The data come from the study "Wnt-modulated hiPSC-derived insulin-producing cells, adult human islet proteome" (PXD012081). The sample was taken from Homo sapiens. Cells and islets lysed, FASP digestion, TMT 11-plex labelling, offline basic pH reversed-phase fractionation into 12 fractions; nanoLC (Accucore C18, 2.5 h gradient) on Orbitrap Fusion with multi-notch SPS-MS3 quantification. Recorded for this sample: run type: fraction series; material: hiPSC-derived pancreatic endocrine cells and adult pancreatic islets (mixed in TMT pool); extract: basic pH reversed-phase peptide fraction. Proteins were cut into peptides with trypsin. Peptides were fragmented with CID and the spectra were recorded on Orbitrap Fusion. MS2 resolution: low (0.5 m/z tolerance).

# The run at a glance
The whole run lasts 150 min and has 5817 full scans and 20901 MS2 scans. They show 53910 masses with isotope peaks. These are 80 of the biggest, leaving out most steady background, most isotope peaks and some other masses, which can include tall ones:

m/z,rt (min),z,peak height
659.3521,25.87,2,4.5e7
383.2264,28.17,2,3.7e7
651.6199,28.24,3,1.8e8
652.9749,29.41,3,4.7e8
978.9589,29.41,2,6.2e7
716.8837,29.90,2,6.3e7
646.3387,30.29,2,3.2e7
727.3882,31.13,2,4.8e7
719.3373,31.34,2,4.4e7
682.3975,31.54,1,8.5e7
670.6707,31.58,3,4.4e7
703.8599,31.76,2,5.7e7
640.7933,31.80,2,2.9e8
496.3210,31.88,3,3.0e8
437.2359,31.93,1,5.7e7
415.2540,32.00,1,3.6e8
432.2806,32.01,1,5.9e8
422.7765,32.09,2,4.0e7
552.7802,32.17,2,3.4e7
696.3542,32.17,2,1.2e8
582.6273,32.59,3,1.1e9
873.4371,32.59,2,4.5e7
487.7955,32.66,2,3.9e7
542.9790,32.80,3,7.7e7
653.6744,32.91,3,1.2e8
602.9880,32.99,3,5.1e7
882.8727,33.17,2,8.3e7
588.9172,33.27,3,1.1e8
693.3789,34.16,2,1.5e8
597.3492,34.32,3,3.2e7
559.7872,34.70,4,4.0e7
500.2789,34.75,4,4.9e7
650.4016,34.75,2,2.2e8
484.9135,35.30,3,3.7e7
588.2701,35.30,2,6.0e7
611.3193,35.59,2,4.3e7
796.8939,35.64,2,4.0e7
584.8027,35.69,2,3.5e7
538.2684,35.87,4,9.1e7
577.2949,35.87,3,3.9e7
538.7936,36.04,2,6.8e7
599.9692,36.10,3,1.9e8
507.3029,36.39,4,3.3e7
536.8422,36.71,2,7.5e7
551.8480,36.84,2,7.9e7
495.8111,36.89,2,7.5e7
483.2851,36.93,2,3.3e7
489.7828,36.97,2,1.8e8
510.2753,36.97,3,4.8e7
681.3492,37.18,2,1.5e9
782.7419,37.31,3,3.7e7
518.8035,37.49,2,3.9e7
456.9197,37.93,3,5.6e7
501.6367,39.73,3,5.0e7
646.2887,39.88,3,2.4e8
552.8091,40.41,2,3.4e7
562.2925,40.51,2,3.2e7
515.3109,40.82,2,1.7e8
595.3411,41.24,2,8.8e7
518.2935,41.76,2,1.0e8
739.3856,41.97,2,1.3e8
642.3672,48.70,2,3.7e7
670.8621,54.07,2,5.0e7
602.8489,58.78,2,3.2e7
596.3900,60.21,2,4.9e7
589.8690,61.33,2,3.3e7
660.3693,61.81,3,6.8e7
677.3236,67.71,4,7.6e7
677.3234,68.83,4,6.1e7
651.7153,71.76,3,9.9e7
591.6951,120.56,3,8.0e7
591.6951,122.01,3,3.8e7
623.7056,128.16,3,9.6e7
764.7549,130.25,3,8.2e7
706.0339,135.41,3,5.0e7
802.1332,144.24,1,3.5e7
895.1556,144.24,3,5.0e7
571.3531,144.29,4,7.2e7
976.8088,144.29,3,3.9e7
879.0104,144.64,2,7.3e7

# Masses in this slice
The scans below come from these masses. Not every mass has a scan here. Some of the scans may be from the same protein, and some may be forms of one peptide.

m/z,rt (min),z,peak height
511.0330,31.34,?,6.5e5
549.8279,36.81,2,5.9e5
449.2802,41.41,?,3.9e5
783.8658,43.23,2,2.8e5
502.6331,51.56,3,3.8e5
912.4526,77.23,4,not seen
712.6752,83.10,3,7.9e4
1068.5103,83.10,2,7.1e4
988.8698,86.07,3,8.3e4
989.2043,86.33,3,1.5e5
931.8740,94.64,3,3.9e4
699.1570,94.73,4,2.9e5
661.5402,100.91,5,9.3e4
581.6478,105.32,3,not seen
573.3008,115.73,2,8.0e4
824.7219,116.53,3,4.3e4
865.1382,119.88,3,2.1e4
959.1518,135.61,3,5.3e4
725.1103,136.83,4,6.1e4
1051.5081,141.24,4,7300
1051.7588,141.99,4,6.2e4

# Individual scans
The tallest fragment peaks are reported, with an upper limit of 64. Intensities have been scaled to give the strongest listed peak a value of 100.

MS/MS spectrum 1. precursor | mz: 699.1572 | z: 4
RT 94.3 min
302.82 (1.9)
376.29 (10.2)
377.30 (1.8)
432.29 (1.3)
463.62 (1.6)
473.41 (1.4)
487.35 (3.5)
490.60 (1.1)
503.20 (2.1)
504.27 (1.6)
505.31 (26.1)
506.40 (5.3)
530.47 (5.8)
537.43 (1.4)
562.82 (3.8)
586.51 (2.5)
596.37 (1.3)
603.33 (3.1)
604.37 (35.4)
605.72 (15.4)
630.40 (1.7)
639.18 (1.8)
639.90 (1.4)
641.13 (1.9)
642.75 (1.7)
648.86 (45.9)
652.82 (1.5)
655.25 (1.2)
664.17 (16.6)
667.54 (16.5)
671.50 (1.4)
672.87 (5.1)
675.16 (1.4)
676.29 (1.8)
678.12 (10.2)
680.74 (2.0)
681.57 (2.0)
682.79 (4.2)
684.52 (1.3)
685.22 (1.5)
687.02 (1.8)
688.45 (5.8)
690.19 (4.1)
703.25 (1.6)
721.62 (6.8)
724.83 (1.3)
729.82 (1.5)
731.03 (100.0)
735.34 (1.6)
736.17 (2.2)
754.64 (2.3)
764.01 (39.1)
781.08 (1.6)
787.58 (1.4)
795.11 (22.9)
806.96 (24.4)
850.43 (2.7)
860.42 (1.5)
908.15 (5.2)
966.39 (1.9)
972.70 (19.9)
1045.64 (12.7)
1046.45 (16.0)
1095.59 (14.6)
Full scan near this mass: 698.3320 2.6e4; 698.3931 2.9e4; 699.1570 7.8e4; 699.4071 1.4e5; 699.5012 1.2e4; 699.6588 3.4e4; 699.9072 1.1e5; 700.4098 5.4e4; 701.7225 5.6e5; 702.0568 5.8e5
Proposed peptide: (+229.16)-SK(+229.16)K(+229.16)VEEAEPEEFVVEK(+229.16) [0.99]
From: Chromobox protein homolog 3 (CBX3, Q13185)
Peak assignments:
y1 376.29
y2 505.31
y3 604.37
y5 850.43
y8(2+) 603.33
b8(2+) 795.11
b8(3+) 530.47
b9(3+) 562.82
b10(2+) 908.15
b10(3+) 605.72
b11(2+) 972.70
b11(3+) 648.86
b12(2+) 1046.45
b13(2+) 1095.59
b14(3+) 764.01
b15(3+) 806.96
y2-H2O 487.35
y3-H2O 586.51
y1+i 377.30
y2+i 506.40

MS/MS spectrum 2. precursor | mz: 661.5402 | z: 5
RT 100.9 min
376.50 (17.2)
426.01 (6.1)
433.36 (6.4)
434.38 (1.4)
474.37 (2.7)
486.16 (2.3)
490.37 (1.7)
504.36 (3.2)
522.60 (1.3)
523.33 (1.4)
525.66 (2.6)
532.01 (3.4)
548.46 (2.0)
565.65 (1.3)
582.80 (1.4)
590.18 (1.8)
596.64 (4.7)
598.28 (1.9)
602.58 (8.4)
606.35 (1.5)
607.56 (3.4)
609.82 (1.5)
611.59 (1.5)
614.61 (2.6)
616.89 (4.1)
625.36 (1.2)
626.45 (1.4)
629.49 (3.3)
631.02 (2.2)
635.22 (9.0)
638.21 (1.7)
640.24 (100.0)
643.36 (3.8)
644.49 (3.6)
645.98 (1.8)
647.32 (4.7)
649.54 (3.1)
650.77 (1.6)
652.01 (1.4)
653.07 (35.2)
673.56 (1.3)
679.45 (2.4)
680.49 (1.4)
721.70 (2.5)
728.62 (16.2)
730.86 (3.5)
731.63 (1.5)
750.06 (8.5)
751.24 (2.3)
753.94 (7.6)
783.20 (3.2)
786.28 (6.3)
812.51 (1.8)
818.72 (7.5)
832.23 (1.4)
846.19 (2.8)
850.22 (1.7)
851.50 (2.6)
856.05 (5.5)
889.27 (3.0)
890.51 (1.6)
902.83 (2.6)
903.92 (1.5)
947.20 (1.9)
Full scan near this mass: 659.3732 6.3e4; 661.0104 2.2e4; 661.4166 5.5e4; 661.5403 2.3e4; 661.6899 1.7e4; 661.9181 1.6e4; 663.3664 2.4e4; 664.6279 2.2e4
Proposed peptide: (+229.16)-RSYDVPPPPMEPDHPFYSNISK(+229.16)DR at M+1 [0.65]; something else [0.35]
From: Phosphoglycerate mutase 1 (PGAM1, P18669) (or a close relative), if the peptide is right
Peak assignments:
y3 647.32
y10(2+) 728.62
y13(3+) 602.58
b4(2+) 376.50
b11(2+) 750.06
b13(2+) 856.05
y3-H2O 629.49

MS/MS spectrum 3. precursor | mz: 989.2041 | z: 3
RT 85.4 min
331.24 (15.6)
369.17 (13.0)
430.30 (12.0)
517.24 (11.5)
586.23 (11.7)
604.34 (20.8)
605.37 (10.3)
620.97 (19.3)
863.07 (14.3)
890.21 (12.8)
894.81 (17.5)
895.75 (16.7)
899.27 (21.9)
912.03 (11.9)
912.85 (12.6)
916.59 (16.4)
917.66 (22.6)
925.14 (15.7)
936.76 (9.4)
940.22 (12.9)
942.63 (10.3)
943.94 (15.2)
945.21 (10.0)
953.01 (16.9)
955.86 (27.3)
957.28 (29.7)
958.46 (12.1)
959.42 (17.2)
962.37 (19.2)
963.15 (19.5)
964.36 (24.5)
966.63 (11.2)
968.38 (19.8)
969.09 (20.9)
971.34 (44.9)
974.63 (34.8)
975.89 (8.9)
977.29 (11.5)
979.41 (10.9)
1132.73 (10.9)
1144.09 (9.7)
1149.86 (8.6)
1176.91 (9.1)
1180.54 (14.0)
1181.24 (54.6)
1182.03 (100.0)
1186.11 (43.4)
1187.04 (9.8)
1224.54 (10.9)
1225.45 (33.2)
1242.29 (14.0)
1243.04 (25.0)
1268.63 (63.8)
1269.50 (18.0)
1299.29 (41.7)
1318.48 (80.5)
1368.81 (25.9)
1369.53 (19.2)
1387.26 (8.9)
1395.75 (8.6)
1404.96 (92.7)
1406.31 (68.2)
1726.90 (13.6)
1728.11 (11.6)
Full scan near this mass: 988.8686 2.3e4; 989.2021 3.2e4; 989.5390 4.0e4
Proposed peptide: (+229.16)-TVSSPPTSPRPGSAATVSASTSN(+0.98)IIPPR [0.65]; (+229.16)-TVSSPPTSPRPGSAATVSASTSNIIPPR at M+1 [0.20]; something else [0.15]
From: Signal recognition particle subunit SRP72 (SRP72, O76094)
Peak assignments (first sequence):
y3 369.17
y18 1726.90
y24(2+) 1182.03
y25(2+) 1225.45
y26(2+) 1268.63
y27(2+) 1318.48
b1 331.24
b2 430.30
b3 517.24
b4 604.34
b17(2+) 912.03
b18(2+) 955.86
b23(2+) 1186.11
b24(2+) 1243.04
b25(2+) 1299.29
b27-H2O(2+) 1387.26
b8-H2O or y9-NH3 968.38
b4+i 605.37

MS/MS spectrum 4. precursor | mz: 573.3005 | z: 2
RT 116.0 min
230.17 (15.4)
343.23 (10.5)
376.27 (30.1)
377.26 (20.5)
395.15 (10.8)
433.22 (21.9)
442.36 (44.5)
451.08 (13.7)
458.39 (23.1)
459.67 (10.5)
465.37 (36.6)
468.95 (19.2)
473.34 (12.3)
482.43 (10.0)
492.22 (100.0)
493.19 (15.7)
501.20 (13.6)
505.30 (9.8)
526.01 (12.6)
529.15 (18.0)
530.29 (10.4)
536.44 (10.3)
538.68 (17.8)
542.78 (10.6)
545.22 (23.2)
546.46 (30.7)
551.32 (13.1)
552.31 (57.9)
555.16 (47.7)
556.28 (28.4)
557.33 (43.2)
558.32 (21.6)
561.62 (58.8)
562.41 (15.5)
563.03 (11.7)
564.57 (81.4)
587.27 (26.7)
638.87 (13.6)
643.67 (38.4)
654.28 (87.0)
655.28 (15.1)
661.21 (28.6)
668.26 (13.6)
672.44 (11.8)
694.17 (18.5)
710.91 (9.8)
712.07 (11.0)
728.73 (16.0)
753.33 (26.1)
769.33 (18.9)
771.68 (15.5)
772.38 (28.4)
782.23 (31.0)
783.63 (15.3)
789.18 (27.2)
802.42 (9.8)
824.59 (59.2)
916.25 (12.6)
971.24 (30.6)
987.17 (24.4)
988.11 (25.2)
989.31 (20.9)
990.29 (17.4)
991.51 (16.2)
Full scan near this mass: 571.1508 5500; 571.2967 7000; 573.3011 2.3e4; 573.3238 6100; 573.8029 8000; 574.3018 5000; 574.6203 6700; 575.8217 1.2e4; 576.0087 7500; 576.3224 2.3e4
Proposed peptide: (+229.16)-FDFNAFR [0.99]
From: Mannosyl-oligosaccharide 1,2-alpha-mannosidase IC (MAN1C1, Q9NR34)
Peak assignments:
y5 654.28
y6 769.33
b2 492.22
b4 753.33
precursor-H2O(2+) 564.57
b2+i 493.19
y5+i 655.28

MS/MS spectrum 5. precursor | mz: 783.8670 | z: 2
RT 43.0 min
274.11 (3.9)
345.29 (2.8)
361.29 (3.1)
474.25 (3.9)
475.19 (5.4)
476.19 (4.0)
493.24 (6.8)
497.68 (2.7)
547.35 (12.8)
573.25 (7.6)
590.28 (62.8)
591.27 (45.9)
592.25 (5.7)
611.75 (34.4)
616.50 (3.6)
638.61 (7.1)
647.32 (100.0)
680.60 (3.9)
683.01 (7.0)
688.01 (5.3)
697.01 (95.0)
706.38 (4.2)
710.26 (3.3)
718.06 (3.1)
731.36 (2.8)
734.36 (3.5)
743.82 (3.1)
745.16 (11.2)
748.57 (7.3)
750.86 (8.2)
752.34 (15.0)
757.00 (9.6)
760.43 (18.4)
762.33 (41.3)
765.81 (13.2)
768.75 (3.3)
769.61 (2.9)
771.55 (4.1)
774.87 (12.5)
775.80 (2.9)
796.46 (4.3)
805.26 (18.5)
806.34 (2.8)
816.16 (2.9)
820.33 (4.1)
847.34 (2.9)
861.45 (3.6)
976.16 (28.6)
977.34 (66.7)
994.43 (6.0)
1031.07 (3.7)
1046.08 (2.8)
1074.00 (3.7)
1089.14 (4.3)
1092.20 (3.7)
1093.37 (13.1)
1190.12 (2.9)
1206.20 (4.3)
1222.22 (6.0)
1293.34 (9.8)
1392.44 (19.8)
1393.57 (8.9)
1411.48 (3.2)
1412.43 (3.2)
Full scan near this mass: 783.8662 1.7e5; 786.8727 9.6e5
Proposed peptide: (+229.16)-MNN(+0.98)GDVDLTSDR [0.99]
From: Contactin-1 (CNTN1, Q12860)
Peak assignments:
y6 706.38
y7 805.26
y9 977.34
b1 361.29
b2 475.19
b3 590.28
b4 647.32
b5 762.33
b6 861.45
b7 976.16
b11 1392.44
b5-NH3 745.16
a5 734.36
precursor-H2O(2+) 774.87
y7+i 806.34
b11+i 1393.57

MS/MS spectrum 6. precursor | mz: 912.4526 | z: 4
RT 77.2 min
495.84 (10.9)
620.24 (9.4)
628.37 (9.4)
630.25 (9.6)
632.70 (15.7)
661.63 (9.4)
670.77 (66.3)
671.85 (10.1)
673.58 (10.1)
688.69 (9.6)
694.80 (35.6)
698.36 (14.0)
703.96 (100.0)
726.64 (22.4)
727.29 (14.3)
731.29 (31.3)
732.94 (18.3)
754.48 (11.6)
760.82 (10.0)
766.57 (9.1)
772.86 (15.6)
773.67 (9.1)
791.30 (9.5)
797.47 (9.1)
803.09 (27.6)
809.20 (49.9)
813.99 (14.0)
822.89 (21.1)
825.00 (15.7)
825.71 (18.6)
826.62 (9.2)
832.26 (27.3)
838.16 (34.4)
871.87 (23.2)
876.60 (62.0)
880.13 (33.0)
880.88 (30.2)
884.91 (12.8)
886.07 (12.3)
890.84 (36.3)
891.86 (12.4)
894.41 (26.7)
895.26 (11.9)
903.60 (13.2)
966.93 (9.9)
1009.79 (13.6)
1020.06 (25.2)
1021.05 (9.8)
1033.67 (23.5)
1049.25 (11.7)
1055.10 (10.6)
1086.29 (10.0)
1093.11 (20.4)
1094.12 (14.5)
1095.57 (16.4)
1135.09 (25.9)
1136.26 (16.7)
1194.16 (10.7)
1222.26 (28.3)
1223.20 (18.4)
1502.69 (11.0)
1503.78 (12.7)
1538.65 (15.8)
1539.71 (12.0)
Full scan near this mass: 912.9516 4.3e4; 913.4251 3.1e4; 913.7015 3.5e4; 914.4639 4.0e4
Proposed peptide: (+229.16)-AC(+57.02)ATK(+229.16)PEELSVHNNVSTQSN(+0.98)GSQQAWGMR [0.80]; (+229.16)-AC(+57.02)ATK(+229.16)PEELSVHNNVSTQSNGSQQAWGMR at M+1 [0.05]
From: Band 4.1-like protein 5 (EPB41L5, Q9HCM4)
Peak assignments (first sequence):
y9 1020.06
y10 1135.09
y11 1222.26
b5(2+) 495.84
b11(2+) 822.89
b14(3+) 670.77
b15(2+) 1055.10
b18(3+) 809.20
b19(3+) 838.16
b24(3+) 1009.79
y16(2+) or b20(3+) 876.60
y9+i 1021.05
y10+i 1136.26
y11+i 1223.20

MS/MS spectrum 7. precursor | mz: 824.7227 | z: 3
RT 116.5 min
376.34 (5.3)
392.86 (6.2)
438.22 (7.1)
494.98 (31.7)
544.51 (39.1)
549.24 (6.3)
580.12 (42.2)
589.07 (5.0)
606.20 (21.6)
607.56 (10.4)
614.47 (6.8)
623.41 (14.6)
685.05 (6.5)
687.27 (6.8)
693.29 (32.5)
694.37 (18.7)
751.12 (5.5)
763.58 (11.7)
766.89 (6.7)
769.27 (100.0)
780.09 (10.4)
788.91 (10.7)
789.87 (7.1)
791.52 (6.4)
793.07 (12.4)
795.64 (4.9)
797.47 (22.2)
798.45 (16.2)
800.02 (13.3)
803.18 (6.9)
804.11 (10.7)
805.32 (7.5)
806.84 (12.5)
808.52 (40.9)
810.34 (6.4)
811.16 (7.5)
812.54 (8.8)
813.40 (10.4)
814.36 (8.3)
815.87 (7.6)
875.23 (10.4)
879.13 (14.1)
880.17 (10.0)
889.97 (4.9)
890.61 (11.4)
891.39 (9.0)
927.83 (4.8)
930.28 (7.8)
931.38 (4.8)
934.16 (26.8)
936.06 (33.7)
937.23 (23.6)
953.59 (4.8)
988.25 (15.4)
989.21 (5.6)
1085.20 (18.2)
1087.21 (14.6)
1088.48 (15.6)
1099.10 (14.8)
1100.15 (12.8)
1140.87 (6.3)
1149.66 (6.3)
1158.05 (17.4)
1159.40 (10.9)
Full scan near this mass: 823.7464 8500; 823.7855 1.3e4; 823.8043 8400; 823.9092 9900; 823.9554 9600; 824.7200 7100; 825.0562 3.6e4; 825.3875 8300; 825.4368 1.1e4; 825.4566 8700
Proposed peptide: (+229.16)-TESPC(+57.02)ALVASQYGWSGNMER [0.99]
From: Endoplasmin (HSP90B1, P14625)
Peak assignments:
y5 606.20
y7 879.13
y8 936.06
y9 1099.10
b5 804.11
b6 875.23
b7 988.25
b8 1087.21
b10(2+) 623.41
b11(2+) 687.27
b12(2+) 769.27
b13(2+) 797.47
b14(2+) 890.61
b15(2+) 934.16
b18(2+) 1085.20
y5-NH3 589.07
y12(2+) or y6 693.29
y7+i 880.17
y8+i 937.23
b7+i 989.21
y9+i 1100.15

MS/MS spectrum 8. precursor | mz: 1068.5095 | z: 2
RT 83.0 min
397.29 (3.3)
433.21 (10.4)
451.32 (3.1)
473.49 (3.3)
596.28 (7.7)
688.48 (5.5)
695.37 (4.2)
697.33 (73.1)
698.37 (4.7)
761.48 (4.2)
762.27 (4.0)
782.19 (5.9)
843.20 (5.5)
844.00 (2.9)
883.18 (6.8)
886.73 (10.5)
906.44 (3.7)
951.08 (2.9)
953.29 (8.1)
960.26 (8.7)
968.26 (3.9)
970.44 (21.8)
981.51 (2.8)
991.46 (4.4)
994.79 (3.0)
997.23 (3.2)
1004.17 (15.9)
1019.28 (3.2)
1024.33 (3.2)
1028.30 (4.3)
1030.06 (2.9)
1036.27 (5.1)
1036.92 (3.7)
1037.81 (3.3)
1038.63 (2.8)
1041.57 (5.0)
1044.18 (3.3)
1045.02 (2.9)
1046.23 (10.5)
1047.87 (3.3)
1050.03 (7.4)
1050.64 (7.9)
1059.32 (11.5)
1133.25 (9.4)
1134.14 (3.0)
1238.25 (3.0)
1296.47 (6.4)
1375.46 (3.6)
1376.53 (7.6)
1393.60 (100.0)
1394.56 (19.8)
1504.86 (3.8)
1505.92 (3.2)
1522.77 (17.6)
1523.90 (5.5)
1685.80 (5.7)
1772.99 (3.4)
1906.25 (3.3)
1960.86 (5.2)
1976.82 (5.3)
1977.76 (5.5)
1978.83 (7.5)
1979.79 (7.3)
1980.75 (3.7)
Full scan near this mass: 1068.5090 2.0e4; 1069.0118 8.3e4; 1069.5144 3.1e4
Proposed peptide: (+42.01)-SSFSYEPYYSTSYK(+229.16)R [0.99]
From: Neurofilament light polypeptide (NEFL, P07196)
Peak assignments:
y3 695.37
y4 782.19
y5 883.18
y6 970.44
y7 1133.25
y8 1296.47
y9 1393.60
y9(2+) 697.33
y10 1522.77
y11 1685.80
y11(2+) 843.20
y12(2+) 886.73
y13(2+) 960.26
y14(2+) 1004.17
y6-NH3 953.29
y9-H2O 1375.46
y9-NH3 1376.53
b4-H2O 433.21
b5-H2O 596.28
precursor-H2O(2+) 1059.32
y7+i 1134.14
y9+i 1394.56
y10+i 1523.90

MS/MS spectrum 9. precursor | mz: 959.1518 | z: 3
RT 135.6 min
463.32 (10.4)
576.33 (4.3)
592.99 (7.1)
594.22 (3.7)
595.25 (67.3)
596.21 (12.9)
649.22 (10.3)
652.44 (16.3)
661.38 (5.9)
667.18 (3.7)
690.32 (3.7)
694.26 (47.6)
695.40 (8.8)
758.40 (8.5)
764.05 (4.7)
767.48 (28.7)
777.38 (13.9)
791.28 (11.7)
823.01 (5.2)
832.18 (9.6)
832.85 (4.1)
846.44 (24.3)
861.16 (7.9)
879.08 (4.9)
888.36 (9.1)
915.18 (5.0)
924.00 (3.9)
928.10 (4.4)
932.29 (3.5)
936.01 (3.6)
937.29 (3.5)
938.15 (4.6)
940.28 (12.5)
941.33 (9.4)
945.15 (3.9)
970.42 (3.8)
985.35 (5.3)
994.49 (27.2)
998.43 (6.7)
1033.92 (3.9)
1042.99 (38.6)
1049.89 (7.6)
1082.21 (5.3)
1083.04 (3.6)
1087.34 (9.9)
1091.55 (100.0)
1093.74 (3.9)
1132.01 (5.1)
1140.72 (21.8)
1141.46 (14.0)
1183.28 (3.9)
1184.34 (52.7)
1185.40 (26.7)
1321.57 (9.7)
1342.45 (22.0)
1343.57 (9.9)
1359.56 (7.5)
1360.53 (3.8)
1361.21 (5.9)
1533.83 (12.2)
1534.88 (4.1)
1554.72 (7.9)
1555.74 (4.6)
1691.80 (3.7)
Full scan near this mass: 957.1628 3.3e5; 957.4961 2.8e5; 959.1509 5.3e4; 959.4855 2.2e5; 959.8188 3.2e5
Proposed peptide: (+229.16)-SYDVPPPPMEPDHPFYSNISK(+229.16) [0.99]
From: Phosphoglycerate mutase 1 (PGAM1, P18669) (or a close relative)
Peak assignments:
y2 463.32
y3 576.33
y4 690.32
y5 777.38
y6 940.28
y7 1087.34
y8 1184.34
y9 1321.57
y9(2+) 661.38
y11 1533.83
y11(2+) 767.48
y12(2+) 832.18
y15(2+) 994.49
y16(2+) 1042.99
y17(2+) 1091.55
y18(2+) 1140.72
b3 595.25
b4 694.26
b5 791.28
b6 888.36
b7 985.35
b10 1342.45
b12 1554.72
b13 1691.80
b13(2+) 846.44
b16(2+) 1049.89
y11-H2O(2+) 758.40
y16-H2O(2+) 1033.92
y18-H2O(2+) 1132.01
b3+i 596.21
b4+i 695.40
y6+i 941.33
y8+i 1185.40
b10+i 1343.57
y11+i 1534.88
b12+i 1555.74

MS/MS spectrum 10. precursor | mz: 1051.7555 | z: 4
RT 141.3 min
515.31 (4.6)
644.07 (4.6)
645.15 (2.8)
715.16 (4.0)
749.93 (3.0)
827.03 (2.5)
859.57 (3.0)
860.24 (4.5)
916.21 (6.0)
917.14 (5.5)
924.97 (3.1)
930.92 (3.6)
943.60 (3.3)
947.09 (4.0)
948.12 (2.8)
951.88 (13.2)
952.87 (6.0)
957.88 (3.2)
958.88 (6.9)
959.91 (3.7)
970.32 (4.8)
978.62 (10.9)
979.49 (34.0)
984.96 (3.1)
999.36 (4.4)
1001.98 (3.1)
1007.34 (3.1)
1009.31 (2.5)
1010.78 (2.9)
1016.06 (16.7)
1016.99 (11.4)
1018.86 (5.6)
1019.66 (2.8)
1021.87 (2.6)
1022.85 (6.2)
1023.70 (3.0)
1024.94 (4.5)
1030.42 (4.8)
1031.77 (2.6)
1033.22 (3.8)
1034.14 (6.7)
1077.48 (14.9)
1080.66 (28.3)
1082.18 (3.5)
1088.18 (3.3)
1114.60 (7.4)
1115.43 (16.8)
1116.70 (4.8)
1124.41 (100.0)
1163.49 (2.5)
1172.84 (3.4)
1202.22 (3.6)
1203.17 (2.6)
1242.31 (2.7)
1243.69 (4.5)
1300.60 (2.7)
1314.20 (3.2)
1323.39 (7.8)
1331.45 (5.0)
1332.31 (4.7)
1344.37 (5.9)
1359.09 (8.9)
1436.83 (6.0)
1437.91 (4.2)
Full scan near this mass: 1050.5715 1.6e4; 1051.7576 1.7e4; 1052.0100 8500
Proposed peptide: (+229.16)-WEDTVEK(+229.16)DQELAQESPP(+15.99)GMAGVEN(+0.98)EDEAELNLR [0.80]; (+229.16)-WEDTVEK(+229.16)DQELAQESPPGM(+15.99)AGVEN(+0.98)EDEAELNLR [0.10]
From: Nestin (NES, P48681)
Peak assignments (first sequence):
y4 515.31
y17(2+) 930.92
y18(2+) 979.49
y23(2+) 1243.69
b12(2+) 951.88
b13(2+) 1016.06
b14(2+) 1080.66
b15(2+) 1124.41
b20(2+) 1359.09
b22(2+) 1436.83

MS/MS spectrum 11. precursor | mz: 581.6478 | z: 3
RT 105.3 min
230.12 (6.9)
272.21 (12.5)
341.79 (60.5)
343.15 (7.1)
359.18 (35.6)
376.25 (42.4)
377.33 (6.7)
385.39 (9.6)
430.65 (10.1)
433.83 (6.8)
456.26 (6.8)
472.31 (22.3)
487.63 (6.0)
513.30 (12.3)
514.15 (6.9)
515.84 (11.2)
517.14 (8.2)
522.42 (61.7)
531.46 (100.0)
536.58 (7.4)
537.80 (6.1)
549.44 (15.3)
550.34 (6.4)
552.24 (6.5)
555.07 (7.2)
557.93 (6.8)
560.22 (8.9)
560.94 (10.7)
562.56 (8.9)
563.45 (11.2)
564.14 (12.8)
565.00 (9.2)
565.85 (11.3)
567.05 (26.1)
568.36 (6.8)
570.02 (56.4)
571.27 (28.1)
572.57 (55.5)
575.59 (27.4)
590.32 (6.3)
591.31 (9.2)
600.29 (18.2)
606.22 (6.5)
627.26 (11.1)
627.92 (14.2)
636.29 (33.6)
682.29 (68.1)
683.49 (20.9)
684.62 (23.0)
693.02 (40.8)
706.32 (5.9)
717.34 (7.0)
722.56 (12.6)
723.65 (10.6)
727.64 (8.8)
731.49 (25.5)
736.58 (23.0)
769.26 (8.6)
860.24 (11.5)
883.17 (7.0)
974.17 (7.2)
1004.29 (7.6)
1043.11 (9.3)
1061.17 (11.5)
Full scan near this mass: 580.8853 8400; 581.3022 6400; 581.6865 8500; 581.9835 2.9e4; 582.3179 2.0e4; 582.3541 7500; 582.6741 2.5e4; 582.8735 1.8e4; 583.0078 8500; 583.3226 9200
Proposed peptide: (+229.16)-QLEMENSPLLSPR [0.99]
From: Band 4.1-like protein 5 (EPB41L5, Q9HCM4)
Peak assignments:
y2 272.21
y3 359.18
y4 472.31
y6 682.29
y6(2+) 341.79
y7(2+) 385.39
y10(2+) 572.57
b3 600.29
b4 731.49
b7(2+) 531.46
b9(2+) 636.29
b10(2+) 693.02
b11(2+) 736.58
y5-NH3 568.36
y7-H2O(2+) 376.25
y10-H2O(2+) 563.45
b7-H2O(2+) 522.42

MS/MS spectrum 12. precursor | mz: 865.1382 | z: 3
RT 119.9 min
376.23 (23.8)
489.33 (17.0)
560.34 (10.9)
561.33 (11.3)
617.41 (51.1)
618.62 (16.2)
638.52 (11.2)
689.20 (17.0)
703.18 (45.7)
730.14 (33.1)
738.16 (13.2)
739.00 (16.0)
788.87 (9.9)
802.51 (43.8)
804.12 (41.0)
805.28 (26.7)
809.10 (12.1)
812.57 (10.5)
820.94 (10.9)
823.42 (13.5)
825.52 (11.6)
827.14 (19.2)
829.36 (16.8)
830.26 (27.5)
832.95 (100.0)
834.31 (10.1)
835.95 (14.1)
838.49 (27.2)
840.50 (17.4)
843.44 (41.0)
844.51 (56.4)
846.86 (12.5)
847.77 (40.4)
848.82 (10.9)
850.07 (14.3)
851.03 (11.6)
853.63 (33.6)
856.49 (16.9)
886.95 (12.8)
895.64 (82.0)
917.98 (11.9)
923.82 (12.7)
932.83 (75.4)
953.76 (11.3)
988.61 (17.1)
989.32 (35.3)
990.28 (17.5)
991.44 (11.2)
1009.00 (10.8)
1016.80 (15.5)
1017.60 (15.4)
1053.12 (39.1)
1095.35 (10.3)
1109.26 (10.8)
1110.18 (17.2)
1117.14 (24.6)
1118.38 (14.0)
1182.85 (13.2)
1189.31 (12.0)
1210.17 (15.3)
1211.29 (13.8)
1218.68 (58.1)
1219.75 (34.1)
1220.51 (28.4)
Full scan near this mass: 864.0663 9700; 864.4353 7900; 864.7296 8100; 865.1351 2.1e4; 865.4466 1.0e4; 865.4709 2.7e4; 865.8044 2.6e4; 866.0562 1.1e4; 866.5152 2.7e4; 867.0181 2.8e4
Proposed peptide: (+229.16)-MAEQDNK(+229.16)EAQEMIGALK(+229.16) [0.99]
From: Cytospin-A (SPECC1L, Q69YQ0)
Peak assignments:
y1 376.23
y2 489.33
y3 560.34
y4 617.41
y5 730.14
y9 1189.31
y11(2+) 838.49
y12(2+) 895.64
y14(2+) 1016.80
y16(2+) 1117.14
b4 689.20
b5 804.12
b8(2+) 703.18
b9(2+) 738.16
b10(2+) 802.51
b12(2+) 932.83
b13(2+) 989.32
b15(2+) 1053.12
b16(2+) 1109.26
y6-H2O 843.44
b5+i 805.28

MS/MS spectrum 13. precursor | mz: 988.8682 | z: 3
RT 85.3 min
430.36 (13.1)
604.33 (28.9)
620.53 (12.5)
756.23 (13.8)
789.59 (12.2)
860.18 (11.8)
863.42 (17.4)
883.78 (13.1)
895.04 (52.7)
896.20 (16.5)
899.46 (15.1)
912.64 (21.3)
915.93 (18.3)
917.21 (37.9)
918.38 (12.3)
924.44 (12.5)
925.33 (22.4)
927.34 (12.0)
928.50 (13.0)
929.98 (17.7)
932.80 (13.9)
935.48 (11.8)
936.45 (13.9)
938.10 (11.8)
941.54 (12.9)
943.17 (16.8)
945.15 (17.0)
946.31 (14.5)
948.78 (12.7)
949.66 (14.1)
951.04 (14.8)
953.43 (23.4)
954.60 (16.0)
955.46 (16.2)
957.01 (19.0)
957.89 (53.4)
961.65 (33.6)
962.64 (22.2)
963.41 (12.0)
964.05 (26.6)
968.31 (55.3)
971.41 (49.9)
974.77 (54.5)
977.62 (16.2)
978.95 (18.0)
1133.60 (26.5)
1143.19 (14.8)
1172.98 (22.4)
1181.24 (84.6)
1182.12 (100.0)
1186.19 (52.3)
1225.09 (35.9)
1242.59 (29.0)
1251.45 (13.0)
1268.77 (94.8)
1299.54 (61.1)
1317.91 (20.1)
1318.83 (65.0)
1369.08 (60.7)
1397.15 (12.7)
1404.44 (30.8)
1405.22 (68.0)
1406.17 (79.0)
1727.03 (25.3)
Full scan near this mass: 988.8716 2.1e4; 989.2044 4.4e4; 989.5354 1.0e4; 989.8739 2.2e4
Proposed peptide: (+229.16)-TVSSPPTSPRPGSAATVSASTSNIIPPR [0.90]
From: Signal recognition particle subunit SRP72 (SRP72, O76094)
Peak assignments:
y18(2+) 863.42
y19(2+) 941.54
y24(2+) 1181.24
y25(2+) 1225.09
y27(2+) 1317.91
b2 430.36
b4 604.33
b7 899.46
b10(2+) 620.53
b18(2+) 955.46
b24(2+) 1242.59
b11-H2O 1318.83

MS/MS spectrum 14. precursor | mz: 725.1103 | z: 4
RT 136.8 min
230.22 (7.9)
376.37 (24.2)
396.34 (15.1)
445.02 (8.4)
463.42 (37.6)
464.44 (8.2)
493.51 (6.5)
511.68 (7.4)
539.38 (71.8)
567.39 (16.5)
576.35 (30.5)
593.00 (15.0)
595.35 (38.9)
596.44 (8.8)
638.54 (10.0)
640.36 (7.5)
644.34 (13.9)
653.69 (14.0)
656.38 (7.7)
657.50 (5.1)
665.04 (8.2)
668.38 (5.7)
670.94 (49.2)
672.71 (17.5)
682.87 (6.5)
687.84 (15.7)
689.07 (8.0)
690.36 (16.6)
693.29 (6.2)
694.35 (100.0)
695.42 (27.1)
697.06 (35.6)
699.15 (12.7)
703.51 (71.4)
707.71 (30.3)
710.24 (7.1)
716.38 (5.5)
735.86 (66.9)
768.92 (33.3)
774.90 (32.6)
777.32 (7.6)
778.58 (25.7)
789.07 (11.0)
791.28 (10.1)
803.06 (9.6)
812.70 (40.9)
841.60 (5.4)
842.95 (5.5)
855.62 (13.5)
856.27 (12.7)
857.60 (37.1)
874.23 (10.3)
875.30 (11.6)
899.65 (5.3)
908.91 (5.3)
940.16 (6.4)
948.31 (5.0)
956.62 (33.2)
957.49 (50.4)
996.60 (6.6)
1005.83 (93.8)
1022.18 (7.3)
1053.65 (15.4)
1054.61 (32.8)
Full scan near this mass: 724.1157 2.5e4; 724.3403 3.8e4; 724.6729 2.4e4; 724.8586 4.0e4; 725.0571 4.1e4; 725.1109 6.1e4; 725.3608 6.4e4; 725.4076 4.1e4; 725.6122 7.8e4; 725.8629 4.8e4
Compared with scan 9, the neutral mass is about 21.98 Da heavier. The peaks in common include scan 9's b3, b4, b5, y2, y3, y4 and y5. Shifted by that mass, divided by the ion's charge: that scan's b13(2+) to 857.60, y11(2+) to 778.58, y12(2+) to 842.95, y15(2+) to 1005.83.
Proposed peptide: (+229.16)-SYDVPPPPMEPDHPFYSNISK(+229.16) + a sodium ion in place of a proton (+21.982 Da) (site open) [0.90]
From: Phosphoglycerate mutase 1 (PGAM1, P18669) (or a close relative)
Peak assignments:
y1 376.37
y2 463.42
y3 576.35
y4 690.36
y5 777.32
y8(2+) 593.00
y11(2+) 778.58
y12(2+) 842.95
y14(3+) 638.54
y15(2+) 1005.83
y15(3+) 670.94
b3 595.35
b4 694.35
b5 791.28
b5(2+) 396.34
b12(2+) 789.07
b13(2+) 857.60
y13-H2O(2+) 899.65
y15-H2O(2+) 996.60
a3 567.39
y2+i 464.44
b3+i 596.44
b4+i 695.42

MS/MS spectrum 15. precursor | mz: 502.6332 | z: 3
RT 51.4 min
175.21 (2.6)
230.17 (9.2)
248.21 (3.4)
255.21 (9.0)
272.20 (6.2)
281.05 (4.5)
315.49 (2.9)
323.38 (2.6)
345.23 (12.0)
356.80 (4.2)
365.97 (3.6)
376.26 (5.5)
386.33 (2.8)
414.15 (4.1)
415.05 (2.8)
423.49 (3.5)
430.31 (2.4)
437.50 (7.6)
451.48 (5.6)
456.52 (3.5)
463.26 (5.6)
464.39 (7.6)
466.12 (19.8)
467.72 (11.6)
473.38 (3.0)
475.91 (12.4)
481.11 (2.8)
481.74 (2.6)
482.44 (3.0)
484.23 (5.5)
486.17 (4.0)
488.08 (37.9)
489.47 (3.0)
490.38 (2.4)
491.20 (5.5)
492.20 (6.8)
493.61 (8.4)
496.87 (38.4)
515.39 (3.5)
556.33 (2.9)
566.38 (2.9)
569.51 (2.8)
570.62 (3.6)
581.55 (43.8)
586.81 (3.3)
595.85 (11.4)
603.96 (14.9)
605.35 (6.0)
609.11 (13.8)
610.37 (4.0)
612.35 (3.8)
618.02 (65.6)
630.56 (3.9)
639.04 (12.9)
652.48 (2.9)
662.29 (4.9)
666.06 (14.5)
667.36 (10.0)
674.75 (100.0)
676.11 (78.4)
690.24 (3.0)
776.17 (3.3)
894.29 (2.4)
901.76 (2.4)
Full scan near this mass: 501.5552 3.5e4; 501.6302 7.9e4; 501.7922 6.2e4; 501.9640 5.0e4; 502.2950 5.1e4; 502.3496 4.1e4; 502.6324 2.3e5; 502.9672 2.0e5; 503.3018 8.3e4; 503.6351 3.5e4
Proposed peptide: (+229.16)-DFLGNTK(+229.16)PR [0.99]
From: Proton-coupled zinc antiporter SLC30A9, mitochondrial (SLC30A9, Q6PML9)
Peak assignments:
y1 175.21
y2 272.20
y4(2+) 365.97
y6(2+) 451.48
y8(2+) 581.55
b1 345.23
b2 492.20
b3 605.35
b4 662.29
b7(2+) 618.02
y2-NH3 255.21
b7-H2O(2+) 609.11
precursor-H2O(3+) 496.87

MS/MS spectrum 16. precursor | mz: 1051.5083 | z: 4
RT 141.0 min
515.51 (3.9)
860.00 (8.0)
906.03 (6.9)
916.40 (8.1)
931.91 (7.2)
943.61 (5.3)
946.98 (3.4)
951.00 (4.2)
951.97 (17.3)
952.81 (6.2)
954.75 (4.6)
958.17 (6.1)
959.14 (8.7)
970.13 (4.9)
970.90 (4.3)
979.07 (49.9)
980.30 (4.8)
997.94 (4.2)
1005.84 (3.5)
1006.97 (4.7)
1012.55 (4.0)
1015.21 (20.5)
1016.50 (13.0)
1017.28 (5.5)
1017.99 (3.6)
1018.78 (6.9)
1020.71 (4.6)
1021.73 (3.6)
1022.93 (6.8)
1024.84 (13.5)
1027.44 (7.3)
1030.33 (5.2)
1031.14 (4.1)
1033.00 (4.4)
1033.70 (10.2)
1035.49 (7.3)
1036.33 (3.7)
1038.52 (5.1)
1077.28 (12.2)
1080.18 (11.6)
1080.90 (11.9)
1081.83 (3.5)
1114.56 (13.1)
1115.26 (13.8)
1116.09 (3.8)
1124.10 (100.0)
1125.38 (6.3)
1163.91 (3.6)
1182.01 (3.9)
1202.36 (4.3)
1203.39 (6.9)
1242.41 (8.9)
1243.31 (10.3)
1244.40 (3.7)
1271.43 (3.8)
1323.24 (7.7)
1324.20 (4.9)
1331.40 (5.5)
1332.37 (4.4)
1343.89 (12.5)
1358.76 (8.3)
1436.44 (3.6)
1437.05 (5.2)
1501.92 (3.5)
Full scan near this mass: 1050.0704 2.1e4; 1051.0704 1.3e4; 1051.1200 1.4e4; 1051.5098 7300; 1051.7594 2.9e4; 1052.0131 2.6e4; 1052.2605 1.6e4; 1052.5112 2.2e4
Proposed peptide: (+229.16)-WEDTVEK(+229.16)DQELAQESPPGM(+15.99)AGVENEDEAELNLR [0.90]
From: Nestin (NES, P48681)
Peak assignments:
y4 515.51
y18(2+) 979.07
y23(2+) 1243.31
b10(2+) 860.00
b11(2+) 916.40
b12(2+) 951.97
b13(2+) 1016.50
b14(2+) 1080.90
b15(2+) 1124.10
b19(2+) 1323.24
b20(2+) 1358.76
y28(3+) or b15-H2O(2+) 1115.26

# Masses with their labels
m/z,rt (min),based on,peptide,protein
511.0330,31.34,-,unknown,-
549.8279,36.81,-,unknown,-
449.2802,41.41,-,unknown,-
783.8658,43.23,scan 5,(+229.16)-MNN(+0.98)GDVDLTSDR,CNTN1
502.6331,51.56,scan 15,(+229.16)-DFLGNTK(+229.16)PR,SLC30A9
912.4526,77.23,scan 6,(+229.16)-AC(+57.02)ATK(+229.16)PEELSVHNNVSTQSN(+0.98)GSQQAWGMR (uncertain),EPB41L5
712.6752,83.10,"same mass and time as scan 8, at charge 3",(+42.01)-SSFSYEPYYSTSYK(+229.16)R,NEFL
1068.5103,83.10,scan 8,(+42.01)-SSFSYEPYYSTSYK(+229.16)R,NEFL
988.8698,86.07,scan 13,(+229.16)-TVSSPPTSPRPGSAATVSASTSNIIPPR,SRP72
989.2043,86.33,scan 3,(+229.16)-TVSSPPTSPRPGSAATVSASTSN(+0.98)IIPPR (modification uncertain),SRP72
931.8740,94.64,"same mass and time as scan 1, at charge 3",(+229.16)-SK(+229.16)K(+229.16)VEEAEPEEFVVEK(+229.16),CBX3
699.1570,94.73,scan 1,(+229.16)-SK(+229.16)K(+229.16)VEEAEPEEFVVEK(+229.16),CBX3
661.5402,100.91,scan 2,(+229.16)-RSYDVPPPPMEPDHPFYSNISK(+229.16)DR at M+1 (uncertain),"PGAM1 (or a close relative), if the peptide is right"
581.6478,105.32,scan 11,(+229.16)-QLEMENSPLLSPR,EPB41L5
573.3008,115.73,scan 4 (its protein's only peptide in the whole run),(+229.16)-FDFNAFR,MAN1C1 (rests on one peptide)
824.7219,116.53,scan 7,(+229.16)-TESPC(+57.02)ALVASQYGWSGNMER,HSP90B1
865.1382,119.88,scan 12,(+229.16)-MAEQDNK(+229.16)EAQEMIGALK(+229.16),SPECC1L
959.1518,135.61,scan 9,(+229.16)-SYDVPPPPMEPDHPFYSNISK(+229.16),PGAM1 (or a close relative)
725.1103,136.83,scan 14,"(+229.16)-SYDVPPPPMEPDHPFYSNISK(+229.16) plus a sodium ion in place of a proton (+21.982 Da), site not determined",PGAM1 (or a close relative)
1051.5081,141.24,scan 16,(+229.16)-WEDTVEK(+229.16)DQELAQESPPGM(+15.99)AGVENEDEAELNLR,NES
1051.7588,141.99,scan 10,(+229.16)-WEDTVEK(+229.16)DQELAQESPP(+15.99)GMAGVEN(+0.98)EDEAELNLR (site uncertain),NES

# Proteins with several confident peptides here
- Scans 6 and 11: 2 peptides of Band 4.1-like protein 5 (EPB41L5, Q9HCM4). These scans cover residues 384-412 and 511-523 of its 733 residues.